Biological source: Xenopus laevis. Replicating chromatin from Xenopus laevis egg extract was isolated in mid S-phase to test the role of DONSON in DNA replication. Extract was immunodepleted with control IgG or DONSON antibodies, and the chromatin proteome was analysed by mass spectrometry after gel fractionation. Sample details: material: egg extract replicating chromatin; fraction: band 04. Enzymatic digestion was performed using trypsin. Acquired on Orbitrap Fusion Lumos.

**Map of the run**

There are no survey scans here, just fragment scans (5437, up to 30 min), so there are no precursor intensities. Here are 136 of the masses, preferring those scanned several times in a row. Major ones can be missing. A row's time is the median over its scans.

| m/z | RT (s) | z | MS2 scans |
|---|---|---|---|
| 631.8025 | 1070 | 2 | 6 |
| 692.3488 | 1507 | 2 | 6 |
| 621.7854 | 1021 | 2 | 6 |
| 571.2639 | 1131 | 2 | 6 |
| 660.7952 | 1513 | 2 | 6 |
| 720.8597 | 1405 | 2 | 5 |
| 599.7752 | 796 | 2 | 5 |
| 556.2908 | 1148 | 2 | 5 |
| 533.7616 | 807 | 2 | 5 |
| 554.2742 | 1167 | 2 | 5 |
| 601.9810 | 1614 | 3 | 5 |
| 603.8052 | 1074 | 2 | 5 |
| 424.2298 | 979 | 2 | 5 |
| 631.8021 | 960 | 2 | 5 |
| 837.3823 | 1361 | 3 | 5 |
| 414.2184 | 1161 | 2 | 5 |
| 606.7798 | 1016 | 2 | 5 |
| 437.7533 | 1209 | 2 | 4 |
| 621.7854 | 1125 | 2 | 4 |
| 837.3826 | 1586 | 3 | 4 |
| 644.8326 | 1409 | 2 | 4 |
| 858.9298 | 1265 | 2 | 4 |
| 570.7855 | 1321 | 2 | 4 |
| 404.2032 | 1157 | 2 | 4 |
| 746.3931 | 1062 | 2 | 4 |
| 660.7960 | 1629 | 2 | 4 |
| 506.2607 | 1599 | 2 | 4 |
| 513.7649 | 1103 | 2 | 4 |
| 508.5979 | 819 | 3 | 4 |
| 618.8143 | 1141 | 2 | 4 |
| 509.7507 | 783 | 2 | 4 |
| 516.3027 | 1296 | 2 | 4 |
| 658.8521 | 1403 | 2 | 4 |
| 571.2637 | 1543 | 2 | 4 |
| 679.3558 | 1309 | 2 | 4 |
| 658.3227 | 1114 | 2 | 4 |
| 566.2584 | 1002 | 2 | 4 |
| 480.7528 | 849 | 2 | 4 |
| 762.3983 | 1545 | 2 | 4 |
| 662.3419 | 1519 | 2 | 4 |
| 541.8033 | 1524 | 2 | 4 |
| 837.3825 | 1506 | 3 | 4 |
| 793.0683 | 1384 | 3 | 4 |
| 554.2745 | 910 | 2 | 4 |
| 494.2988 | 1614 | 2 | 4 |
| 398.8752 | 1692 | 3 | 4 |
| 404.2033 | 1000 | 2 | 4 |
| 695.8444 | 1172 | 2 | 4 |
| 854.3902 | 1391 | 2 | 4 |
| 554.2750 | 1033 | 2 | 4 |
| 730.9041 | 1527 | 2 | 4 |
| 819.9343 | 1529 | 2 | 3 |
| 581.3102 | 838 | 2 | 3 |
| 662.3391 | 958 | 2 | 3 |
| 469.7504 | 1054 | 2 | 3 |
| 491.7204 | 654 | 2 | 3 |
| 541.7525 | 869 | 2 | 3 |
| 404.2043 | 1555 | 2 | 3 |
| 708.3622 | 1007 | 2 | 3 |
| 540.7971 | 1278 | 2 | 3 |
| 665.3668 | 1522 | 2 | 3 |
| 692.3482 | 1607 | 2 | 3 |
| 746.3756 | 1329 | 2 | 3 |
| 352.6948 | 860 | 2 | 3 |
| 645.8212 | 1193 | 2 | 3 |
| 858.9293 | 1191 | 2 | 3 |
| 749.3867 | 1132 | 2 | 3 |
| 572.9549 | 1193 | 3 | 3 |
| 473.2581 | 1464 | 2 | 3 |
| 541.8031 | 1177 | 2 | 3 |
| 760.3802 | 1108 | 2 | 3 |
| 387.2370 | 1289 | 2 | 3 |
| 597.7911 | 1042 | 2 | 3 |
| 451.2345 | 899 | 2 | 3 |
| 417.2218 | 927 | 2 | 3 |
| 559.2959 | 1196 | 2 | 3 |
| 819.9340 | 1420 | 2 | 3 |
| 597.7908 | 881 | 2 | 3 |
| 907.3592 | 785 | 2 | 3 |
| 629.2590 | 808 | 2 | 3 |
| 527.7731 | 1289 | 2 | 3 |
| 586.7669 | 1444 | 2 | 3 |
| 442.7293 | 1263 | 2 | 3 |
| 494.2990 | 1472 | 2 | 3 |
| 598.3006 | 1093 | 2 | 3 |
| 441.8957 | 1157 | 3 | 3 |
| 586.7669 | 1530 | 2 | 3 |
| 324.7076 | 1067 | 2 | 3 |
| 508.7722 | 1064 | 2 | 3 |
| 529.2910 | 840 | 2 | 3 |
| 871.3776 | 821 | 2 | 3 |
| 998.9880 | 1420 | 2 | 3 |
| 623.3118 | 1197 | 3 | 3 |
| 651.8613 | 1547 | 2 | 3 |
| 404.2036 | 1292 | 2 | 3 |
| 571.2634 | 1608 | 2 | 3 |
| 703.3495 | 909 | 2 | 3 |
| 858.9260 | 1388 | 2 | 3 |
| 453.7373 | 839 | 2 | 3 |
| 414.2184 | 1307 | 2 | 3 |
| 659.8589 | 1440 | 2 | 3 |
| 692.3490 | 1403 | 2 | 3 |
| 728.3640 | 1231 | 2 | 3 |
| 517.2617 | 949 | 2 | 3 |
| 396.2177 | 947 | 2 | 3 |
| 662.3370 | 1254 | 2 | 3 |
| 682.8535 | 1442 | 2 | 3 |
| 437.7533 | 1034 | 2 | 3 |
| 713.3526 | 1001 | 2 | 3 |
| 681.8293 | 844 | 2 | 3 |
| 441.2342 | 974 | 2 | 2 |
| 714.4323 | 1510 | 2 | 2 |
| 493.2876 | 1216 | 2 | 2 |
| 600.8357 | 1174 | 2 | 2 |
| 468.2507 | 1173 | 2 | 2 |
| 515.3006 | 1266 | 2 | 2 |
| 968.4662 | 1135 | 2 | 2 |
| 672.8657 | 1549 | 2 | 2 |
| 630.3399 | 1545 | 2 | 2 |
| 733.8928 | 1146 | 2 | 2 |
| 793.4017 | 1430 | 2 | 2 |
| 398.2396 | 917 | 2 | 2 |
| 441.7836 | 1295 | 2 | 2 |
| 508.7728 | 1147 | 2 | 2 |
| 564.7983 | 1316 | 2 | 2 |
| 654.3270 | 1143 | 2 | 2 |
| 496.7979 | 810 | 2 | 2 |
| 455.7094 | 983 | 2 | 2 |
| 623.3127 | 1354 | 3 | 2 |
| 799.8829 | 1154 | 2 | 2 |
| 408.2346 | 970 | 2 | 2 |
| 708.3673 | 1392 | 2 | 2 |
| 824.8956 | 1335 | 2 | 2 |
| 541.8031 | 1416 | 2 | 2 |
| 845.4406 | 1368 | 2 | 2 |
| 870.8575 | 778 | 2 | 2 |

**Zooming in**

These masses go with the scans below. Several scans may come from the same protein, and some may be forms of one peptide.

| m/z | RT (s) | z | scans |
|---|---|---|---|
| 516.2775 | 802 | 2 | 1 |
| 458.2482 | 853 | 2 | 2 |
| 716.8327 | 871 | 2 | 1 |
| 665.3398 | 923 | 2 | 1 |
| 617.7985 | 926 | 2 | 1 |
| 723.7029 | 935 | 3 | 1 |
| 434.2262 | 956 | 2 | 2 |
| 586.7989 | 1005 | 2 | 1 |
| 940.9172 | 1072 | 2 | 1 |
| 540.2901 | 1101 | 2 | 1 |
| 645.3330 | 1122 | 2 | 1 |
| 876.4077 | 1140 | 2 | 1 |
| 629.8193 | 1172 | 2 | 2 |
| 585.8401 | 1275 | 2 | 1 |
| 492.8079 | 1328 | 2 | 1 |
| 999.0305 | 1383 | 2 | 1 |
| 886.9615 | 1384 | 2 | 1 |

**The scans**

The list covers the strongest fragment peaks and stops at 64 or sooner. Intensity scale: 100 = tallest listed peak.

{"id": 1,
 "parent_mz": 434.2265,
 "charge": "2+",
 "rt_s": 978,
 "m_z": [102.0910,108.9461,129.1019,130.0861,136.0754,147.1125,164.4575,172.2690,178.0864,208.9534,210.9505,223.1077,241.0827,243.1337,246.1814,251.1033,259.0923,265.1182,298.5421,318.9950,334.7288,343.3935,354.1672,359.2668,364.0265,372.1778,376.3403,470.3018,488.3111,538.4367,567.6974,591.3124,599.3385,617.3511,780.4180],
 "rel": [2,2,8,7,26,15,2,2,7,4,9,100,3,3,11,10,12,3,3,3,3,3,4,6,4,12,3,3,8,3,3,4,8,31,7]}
Proposed peptides:
* SYEELVK (almost certain, 99%)
Source protein: Cingulin (cgn, Q9PTD7)
Identified fragments: y1-H2O at 129.10, y1-NH3 at 130.09, imm Y at 136.08, y1 at 147.11, a2 at 223.11, int(EE-H2O) at 241.08, int(EL) at 243.13, y2 at 246.18, b2 at 251.10, int(EE) at 259.09, int(EEL-H2O) at 354.17, y3 at 359.27, int(EEL) at 372.18, y4-H2O at 470.30, y4 at 488.31, y5-H2O at 599.34, y5 at 617.35, y6 at 780.42

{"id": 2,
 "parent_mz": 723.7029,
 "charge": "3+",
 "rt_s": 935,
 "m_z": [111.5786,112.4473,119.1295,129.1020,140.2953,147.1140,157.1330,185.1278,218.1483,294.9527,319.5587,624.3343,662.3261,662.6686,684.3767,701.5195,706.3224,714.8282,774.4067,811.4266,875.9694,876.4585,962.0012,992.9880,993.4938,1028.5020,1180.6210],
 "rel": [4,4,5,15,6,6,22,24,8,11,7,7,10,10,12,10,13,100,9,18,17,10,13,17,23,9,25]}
Proposed peptides:
* LASM[Oxidation]EGQQKPSVNVSHLEAK (highly likely, 90%)
Source protein: Cingulin (cgn, Q9PTD7)
Identified fragments: y1-H2O at 129.10, y1 at 147.11, a2 at 157.13, b2 at 185.13, y2 at 218.15, y18+++ at 662.33, y6 at 684.38, y14-NH3++ at 774.41, y15++ at 811.43, y16++ at 875.97, y18++ at 992.99, y18++ isotope at 993.49, y19++ at 1028.50, y11 at 1180.62

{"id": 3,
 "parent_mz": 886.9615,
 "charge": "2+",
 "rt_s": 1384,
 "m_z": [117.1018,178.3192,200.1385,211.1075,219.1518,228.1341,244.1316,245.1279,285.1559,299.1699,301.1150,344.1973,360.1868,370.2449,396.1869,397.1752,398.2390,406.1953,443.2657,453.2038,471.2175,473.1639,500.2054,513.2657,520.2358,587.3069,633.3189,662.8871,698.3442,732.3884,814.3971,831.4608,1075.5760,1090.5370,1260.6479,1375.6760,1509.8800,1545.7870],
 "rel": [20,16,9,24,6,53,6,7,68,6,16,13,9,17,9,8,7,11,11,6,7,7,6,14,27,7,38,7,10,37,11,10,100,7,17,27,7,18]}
Proposed peptides:
* VQGIDGQPFVVLNSGDK (almost certain, 99%)
Source protein: Cingulin (cgn, Q9PTD7)
Identified fragments: a2 at 200.14, b2-NH3 at 211.11, b2 at 228.13, y2-H2O at 244.13, int(PF) at 245.13, b3 at 285.16, int(QGI) at 299.17, int(DGQ) at 301.12, int(PFV) at 344.20, a4 at 370.24, b4 at 398.24, y4 at 406.20, int(PFVV) at 443.27, b5 at 513.27, y5 at 520.24, y6 at 633.32, b7 at 698.34, y7 at 732.39, y8 at 831.46, y10 at 1075.58, y12 at 1260.65, y13 at 1375.68, y15 at 1545.79

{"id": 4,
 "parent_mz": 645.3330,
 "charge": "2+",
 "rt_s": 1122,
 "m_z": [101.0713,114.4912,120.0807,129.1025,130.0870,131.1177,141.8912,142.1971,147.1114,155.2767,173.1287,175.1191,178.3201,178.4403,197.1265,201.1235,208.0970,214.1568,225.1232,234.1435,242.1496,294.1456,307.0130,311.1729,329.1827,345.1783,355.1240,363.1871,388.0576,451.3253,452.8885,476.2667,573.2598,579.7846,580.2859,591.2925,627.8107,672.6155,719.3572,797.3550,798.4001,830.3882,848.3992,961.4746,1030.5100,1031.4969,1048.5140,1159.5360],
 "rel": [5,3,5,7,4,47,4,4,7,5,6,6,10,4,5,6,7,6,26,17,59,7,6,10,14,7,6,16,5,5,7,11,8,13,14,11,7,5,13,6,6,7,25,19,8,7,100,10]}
Proposed peptides:
* LQSLEQDIESK (almost certain, 99%)
Source protein: Cingulin (cgn, Q9PTD7)
Identified fragments: imm Q at 101.07, y1-H2O at 129.10, y1-NH3 at 130.09, y1 at 147.11, int(SL-CO) at 173.13, int(SL) at 201.12, a2 at 214.16, b2-NH3 at 225.12, y2 at 234.14, b2 at 242.15, b3-H2O at 311.17, b3 at 329.18, y3-H2O at 345.18, y3 at 363.19, y4 at 476.27, y10-H2O++ at 579.78, y10-NH3++ at 580.29, y5 at 591.29, y6 at 719.36, b7-NH3 at 797.36, y7-H2O at 830.39, y7 at 848.40, y8 at 961.47, y9-H2O at 1030.51, y9-NH3 at 1031.50, y9 at 1048.51, y10-NH3 at 1159.54

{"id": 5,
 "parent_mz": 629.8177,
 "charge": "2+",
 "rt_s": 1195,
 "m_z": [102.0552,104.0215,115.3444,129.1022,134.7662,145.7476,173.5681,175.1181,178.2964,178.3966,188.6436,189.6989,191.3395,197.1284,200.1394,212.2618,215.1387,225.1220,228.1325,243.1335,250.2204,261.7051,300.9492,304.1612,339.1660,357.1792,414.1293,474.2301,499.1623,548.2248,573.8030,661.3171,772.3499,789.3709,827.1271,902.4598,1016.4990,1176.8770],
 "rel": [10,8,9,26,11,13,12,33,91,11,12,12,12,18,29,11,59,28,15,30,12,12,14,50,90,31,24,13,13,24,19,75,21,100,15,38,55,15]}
Proposed peptides:
* ELNIQLEDER (almost certain, 99%)
Source protein: Cingulin (cgn, Q9PTD7)
Identified fragments: a1 at 102.06, y1 at 175.12, int(LN-CO) at 200.14, a2 at 215.14, b2-H2O at 225.12, int(LN) at 228.13, b2 at 243.13, y2 at 304.16, b3-H2O at 339.17, b3 at 357.18, y4 at 548.22, y5 at 661.32, y6-NH3 at 772.35, y6 at 789.37, y7 at 902.46, y8 at 1016.50

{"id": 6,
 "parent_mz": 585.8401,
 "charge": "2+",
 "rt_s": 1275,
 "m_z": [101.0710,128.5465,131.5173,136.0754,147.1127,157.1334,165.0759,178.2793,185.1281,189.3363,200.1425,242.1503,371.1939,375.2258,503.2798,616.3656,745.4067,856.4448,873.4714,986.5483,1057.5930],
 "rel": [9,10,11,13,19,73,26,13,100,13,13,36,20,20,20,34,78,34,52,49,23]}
Proposed peptides:
* LALQELQVEK (almost certain, 99%)
Source protein: Cingulin (cgn, Q9PTD7)
Identified fragments: imm Q at 101.07, y1 at 147.11, a2 at 157.13, b2 at 185.13, int(LQ) at 242.15, int(LQE) at 371.19, y3 at 375.23, y4 at 503.28, y5 at 616.37, y6 at 745.41, y7-NH3 at 856.44, y7 at 873.47, y8 at 986.55, y9 at 1057.59

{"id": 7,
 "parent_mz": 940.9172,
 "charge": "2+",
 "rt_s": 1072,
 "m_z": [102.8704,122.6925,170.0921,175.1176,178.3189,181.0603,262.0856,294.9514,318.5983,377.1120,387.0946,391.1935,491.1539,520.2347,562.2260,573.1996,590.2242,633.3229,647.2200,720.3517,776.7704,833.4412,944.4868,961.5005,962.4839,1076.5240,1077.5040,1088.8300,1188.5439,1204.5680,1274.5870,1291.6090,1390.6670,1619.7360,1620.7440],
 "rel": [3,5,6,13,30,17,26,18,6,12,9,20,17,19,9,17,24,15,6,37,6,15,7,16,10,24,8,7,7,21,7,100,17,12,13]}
Proposed peptides:
* NM[Oxidation]DNVSQDQLSLESER (almost certain, 99%)
Source protein: Cingulin (cgn, Q9PTD7)
Identified fragments: y1 at 175.12, b2 at 262.09, b3 at 377.11, y3 at 391.19, b4 at 491.15, y4 at 520.23, a5 at 562.23, b5-NH3 at 573.20, b5 at 590.22, y5 at 633.32, y6 at 720.35, y7 at 833.44, y8 at 961.50, y9 at 1076.52, y10 at 1204.57, y11-NH3 at 1274.59, y11 at 1291.61, y12 at 1390.67, y14 at 1619.74, y14 isotope at 1620.74

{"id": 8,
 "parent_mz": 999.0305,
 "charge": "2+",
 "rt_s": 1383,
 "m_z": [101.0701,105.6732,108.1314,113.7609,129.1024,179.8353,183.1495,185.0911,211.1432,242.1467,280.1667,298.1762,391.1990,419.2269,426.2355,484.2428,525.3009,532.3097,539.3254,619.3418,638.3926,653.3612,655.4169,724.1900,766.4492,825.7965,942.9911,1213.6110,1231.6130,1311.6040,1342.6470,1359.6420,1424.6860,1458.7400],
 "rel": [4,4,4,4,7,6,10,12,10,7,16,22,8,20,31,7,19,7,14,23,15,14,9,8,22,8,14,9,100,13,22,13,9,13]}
Proposed peptides:
* LPSLQVQPGEDTISLGSQK (highly likely, 90%)
Source protein: Cingulin (cgn, Q9PTD7)
Identified fragments: imm Q at 101.07, y1-H2O at 129.10, a2 at 183.15, int(PS) at 185.09, b2 at 211.14, b3-H2O at 280.17, b3 at 298.18, y4 at 419.23, int(PSLQ) at 426.24, int(PSLQV) at 525.30, y5 at 532.31, b5 at 539.33, y6 at 619.34, b6 at 638.39, int(PSLQVQ) at 653.36, b7 at 766.45, y12-H2O at 1213.61, y12 at 1231.61, y13-NH3 at 1342.65, y14 at 1458.74

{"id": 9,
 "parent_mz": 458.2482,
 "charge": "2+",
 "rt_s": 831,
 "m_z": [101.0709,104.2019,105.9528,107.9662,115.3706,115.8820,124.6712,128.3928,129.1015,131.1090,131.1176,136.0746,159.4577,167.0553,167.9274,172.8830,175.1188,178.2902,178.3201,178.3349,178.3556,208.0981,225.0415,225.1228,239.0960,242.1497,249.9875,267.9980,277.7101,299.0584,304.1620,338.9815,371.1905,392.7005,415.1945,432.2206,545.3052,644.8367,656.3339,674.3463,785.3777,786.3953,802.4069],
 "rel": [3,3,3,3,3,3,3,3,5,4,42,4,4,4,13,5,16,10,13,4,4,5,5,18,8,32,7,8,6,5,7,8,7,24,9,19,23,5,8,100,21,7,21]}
Proposed peptides:
* LQEIQER (about even, 45%)
* LQELQER (about even, 45%)
* LQELEQR (less likely, 10%)
Source protein: Cingulin (cgn, Q9PTD7)
Identified fragments (top candidate): imm Q at 101.07, y1 at 175.12, b2-NH3 at 225.12, b2 at 242.15, y2 at 304.16, b3 at 371.19, y6-H2O++ at 392.70, y3-NH3 at 415.19, y3 at 432.22, y4 at 545.31, y5-H2O at 656.33, y5 at 674.35, y6-NH3 at 785.38, y6 at 802.41

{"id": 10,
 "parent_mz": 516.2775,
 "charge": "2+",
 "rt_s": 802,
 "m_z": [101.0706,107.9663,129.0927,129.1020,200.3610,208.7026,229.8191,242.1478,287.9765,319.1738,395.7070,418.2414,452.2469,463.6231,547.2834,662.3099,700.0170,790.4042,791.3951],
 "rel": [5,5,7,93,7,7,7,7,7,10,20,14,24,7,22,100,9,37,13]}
Proposed peptides:
* GALKDEVSGR (almost certain, 99%)
Source protein: Cingulin (cgn, Q9PTD7)
Identified fragments: a2 at 101.07, b3 at 242.15, y3 at 319.17, y7++ at 395.71, y4 at 418.24, y8++ at 452.25, y5 at 547.28, y6 at 662.31, y7 at 790.40

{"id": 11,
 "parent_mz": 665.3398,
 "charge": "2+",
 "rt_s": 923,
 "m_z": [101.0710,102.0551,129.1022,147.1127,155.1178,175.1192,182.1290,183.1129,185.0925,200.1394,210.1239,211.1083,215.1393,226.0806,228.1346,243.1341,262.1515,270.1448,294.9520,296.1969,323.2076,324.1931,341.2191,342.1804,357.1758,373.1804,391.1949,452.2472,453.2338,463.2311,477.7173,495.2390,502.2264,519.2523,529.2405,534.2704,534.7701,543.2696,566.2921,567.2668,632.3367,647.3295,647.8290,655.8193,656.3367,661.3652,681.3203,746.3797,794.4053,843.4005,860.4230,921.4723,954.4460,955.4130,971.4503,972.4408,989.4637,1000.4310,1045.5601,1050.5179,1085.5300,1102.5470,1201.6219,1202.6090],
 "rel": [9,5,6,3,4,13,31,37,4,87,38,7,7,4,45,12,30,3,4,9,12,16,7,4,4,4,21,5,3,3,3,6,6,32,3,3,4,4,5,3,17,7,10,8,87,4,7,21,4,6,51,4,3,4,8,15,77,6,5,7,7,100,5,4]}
Proposed peptides:
* QVIENNLQESR (almost certain, 99%)
Source protein: Cingulin (cgn, Q9PTD7)
Identified fragments: a1 at 101.07, imm E at 102.06, y1 at 175.12, a2 at 200.14, b2-H2O at 210.12, b2-NH3 at 211.11, int(IE-CO) at 215.14, b2 at 228.13, int(IE) at 243.13, y2 at 262.15, b3-H2O at 323.21, b3-NH3 at 324.19, b3 at 341.22, int(NNL) at 342.18, int(IEN) at 357.18, y3-H2O at 373.18, y3 at 391.19, b4-H2O at 452.25, b4-NH3 at 453.23, y8++ at 495.24, y4-NH3 at 502.23, y4 at 519.25, y9-NH3++ at 543.27, b5-H2O at 566.29, y5 at 632.34, precursor-H2O++ at 656.34, b6-NH3 at 681.32, y6 at 746.38, b7-NH3 at 794.41, y7-NH3 at 843.40, y7 at 860.42, b8-H2O at 921.47, y8-H2O at 971.45, y8-NH3 at 972.44, y8 at 989.46, b9-H2O at 1050.52, y9-NH3 at 1085.53, y9 at 1102.55, y10 at 1201.62

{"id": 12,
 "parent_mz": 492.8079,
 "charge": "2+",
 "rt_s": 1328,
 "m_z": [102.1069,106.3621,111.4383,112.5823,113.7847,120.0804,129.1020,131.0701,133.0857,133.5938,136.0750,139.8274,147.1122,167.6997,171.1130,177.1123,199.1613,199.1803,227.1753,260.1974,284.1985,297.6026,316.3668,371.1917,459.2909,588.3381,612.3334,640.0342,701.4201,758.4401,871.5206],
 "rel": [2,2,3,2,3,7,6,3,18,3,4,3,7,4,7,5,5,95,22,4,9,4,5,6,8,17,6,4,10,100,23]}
Proposed peptides:
* ILGLEAQLK (almost certain, 99%)
Source protein: Cingulin (cgn, Q9PTD7)
Identified fragments: y1-H2O at 129.10, y1 at 147.11, int(LG) at 171.11, a2 at 199.18, b2 at 227.18, y2 at 260.20, b3 at 284.20, int(GLEA) at 371.19, y4 at 459.29, y5 at 588.34, y6 at 701.42, y7 at 758.44, y8 at 871.52

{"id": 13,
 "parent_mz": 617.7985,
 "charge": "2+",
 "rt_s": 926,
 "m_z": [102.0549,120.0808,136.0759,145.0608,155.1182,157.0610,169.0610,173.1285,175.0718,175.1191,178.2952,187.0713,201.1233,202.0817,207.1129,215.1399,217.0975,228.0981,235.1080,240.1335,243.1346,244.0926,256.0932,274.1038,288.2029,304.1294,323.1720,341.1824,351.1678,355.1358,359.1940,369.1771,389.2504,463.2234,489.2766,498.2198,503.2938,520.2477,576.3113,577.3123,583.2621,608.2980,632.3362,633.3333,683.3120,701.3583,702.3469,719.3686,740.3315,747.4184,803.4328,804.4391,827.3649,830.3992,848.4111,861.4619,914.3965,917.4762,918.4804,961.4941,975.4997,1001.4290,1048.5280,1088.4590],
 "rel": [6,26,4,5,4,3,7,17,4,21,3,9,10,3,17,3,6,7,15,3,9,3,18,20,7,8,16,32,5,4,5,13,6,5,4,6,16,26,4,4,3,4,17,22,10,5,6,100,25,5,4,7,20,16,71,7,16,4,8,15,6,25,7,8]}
Proposed peptides:
* EGSLESENTLR (almost certain, 99%)
Source protein: Cingulin (cgn, Q9PTD7)
Identified fragments: a1 at 102.05, int(GS) at 145.06, b2-H2O at 169.06, int(SL-CO) at 173.13, y1 at 175.12, b2 at 187.07, int(SL) at 201.12, int(TL) at 215.14, int(LE) at 243.13, int(EN) at 244.09, b3-H2O at 256.09, b3 at 274.10, y2 at 288.20, b4-H2O at 369.18, y3 at 389.25, b5-H2O at 498.22, y4 at 503.29, y5 at 632.34, y6-H2O at 701.36, y6-NH3 at 702.35, y6 at 719.37, y7-H2O at 830.40, y7 at 848.41, y8 at 961.49, y9 at 1048.53
Probable second peptide in the scan: FSSSSGYGGGSSR [z=2] - b2 at 235.11, y5 at 463.22, y6 at 520.25, y7 at 683.31, y8 at 740.33, y9 at 827.36, y10 at 914.40, y11 at 1001.43, y12 at 1088.46

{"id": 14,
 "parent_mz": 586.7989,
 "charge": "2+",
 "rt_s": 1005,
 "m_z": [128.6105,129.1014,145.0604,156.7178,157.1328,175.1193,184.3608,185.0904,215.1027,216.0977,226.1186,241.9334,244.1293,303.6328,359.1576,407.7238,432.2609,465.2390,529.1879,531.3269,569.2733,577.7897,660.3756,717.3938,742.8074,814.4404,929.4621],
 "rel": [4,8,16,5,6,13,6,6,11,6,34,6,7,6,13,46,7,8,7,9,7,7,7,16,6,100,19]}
Proposed peptides:
* GSVDPGEVASVR (almost certain, 99%)
Source protein: Cingulin (cgn, Q9PTD7)
Identified fragments: b2 at 145.06, y1 at 175.12, int(VD) at 215.10, b3-H2O at 226.12, b3 at 244.13, b4 at 359.16, y8++ at 407.72, y4 at 432.26, y9++ at 465.24, y5 at 531.33, precursor-H2O++ at 577.79, y6 at 660.38, y7 at 717.39, y8 at 814.44, y9 at 929.46

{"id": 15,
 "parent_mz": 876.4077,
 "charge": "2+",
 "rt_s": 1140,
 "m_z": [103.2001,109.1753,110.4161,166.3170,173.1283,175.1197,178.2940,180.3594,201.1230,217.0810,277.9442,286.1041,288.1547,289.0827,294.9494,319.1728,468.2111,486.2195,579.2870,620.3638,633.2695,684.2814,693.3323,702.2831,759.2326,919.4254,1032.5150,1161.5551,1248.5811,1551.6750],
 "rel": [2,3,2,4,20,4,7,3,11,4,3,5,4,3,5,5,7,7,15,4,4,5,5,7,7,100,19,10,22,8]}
Proposed peptides:
* SISSESELPENPYGSR (almost certain, 99%)
Source protein: Cingulin (cgn, Q9PTD7)
Identified fragments: a2 at 173.13, y1 at 175.12, b2 at 201.12, int(SE) at 217.08, b3 at 288.15, y3 at 319.17, b5-H2O at 486.22, y5 at 579.29, y6 at 693.33, b7-H2O at 702.28, y8 at 919.43, y9 at 1032.52, y10 at 1161.56, y11 at 1248.58, y14 at 1551.68

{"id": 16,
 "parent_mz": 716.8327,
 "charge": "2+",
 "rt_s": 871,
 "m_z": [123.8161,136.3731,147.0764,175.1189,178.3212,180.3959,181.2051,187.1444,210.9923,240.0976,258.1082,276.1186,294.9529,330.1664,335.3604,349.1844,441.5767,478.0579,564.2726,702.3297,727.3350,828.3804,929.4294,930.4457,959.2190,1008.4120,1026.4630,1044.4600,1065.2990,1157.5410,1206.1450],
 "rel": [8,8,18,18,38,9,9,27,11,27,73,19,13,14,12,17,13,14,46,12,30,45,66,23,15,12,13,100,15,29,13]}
Proposed peptides:
* SSTLDTTYSQSSR (almost certain, 99%)
Source protein: Cingulin (cgn, Q9PTD7)
Identified fragments: a2 at 147.08, y1 at 175.12, b3-H2O at 258.11, b3 at 276.12, int(TLD) at 330.17, y3 at 349.18, y5 at 564.27, y6 at 727.34, y7 at 828.38, y8 at 929.43, y9 at 1044.46, y10 at 1157.54

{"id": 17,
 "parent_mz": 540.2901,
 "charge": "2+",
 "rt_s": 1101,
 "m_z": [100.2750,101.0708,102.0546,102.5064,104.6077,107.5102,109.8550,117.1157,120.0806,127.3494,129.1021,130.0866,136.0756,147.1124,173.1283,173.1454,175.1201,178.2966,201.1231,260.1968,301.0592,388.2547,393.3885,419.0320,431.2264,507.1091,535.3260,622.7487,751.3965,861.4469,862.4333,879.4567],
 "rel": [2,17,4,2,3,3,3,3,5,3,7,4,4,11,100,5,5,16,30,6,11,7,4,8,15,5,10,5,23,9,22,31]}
Proposed peptides:
* TVQSEFQLK (almost certain, 99%)
Source protein: Cingulin (cgn, Q9PTD7)
Identified fragments: imm Q at 101.07, imm E at 102.05, imm F at 120.08, y1-H2O at 129.10, y1-NH3 at 130.09, y1 at 147.11, a2 at 173.13, b2 at 201.12, y2 at 260.20, y3 at 388.25, y7-H2O++ at 431.23, y4 at 535.33, y6 at 751.40, y7-H2O at 861.45, y7-NH3 at 862.43, y7 at 879.46

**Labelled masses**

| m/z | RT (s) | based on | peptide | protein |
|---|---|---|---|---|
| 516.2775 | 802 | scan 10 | GALKDEVSGR | cgn |
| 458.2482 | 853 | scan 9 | LQEIQER (I or L uncertain) | cgn |
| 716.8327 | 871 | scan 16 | SSTLDTTYSQSSR | cgn |
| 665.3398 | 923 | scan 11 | QVIENNLQESR | cgn |
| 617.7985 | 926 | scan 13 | EGSLESENTLR | cgn |
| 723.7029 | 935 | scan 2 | LASM[Oxidation]EGQQKPSVNVSHLEAK | cgn |
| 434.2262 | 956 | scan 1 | SYEELVK | cgn |
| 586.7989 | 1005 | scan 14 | GSVDPGEVASVR | cgn |
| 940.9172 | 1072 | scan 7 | NM[Oxidation]DNVSQDQLSLESER | cgn |
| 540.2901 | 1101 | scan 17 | TVQSEFQLK | cgn |
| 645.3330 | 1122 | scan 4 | LQSLEQDIESK | cgn |
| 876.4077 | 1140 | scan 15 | SISSESELPENPYGSR | cgn |
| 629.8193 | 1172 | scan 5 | ELNIQLEDER | cgn |
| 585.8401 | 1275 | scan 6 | LALQELQVEK | cgn |
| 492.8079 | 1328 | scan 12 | ILGLEAQLK | cgn |
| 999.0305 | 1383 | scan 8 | LPSLQVQPGEDTISLGSQK | cgn |
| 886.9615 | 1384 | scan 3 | VQGIDGQPFVVLNSGDK | cgn |

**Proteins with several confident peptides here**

- Scans 1, 2, 3, 4, 5, 6, 7, 8, 9, 10, 11, 12, 13, 14, 15, 16 and 17: 17 peptides of Cingulin (cgn, Q9PTD7). These scans cover residues 50-66, 105-120, 192-204, 373-381, 408-418, 428-446, 627-642, 718-729, 836-845, 866-872, 889-899, 909-917, 1090-1099, 1113-1123, 1204-1230 and 1254-1263 of its 1368 residues.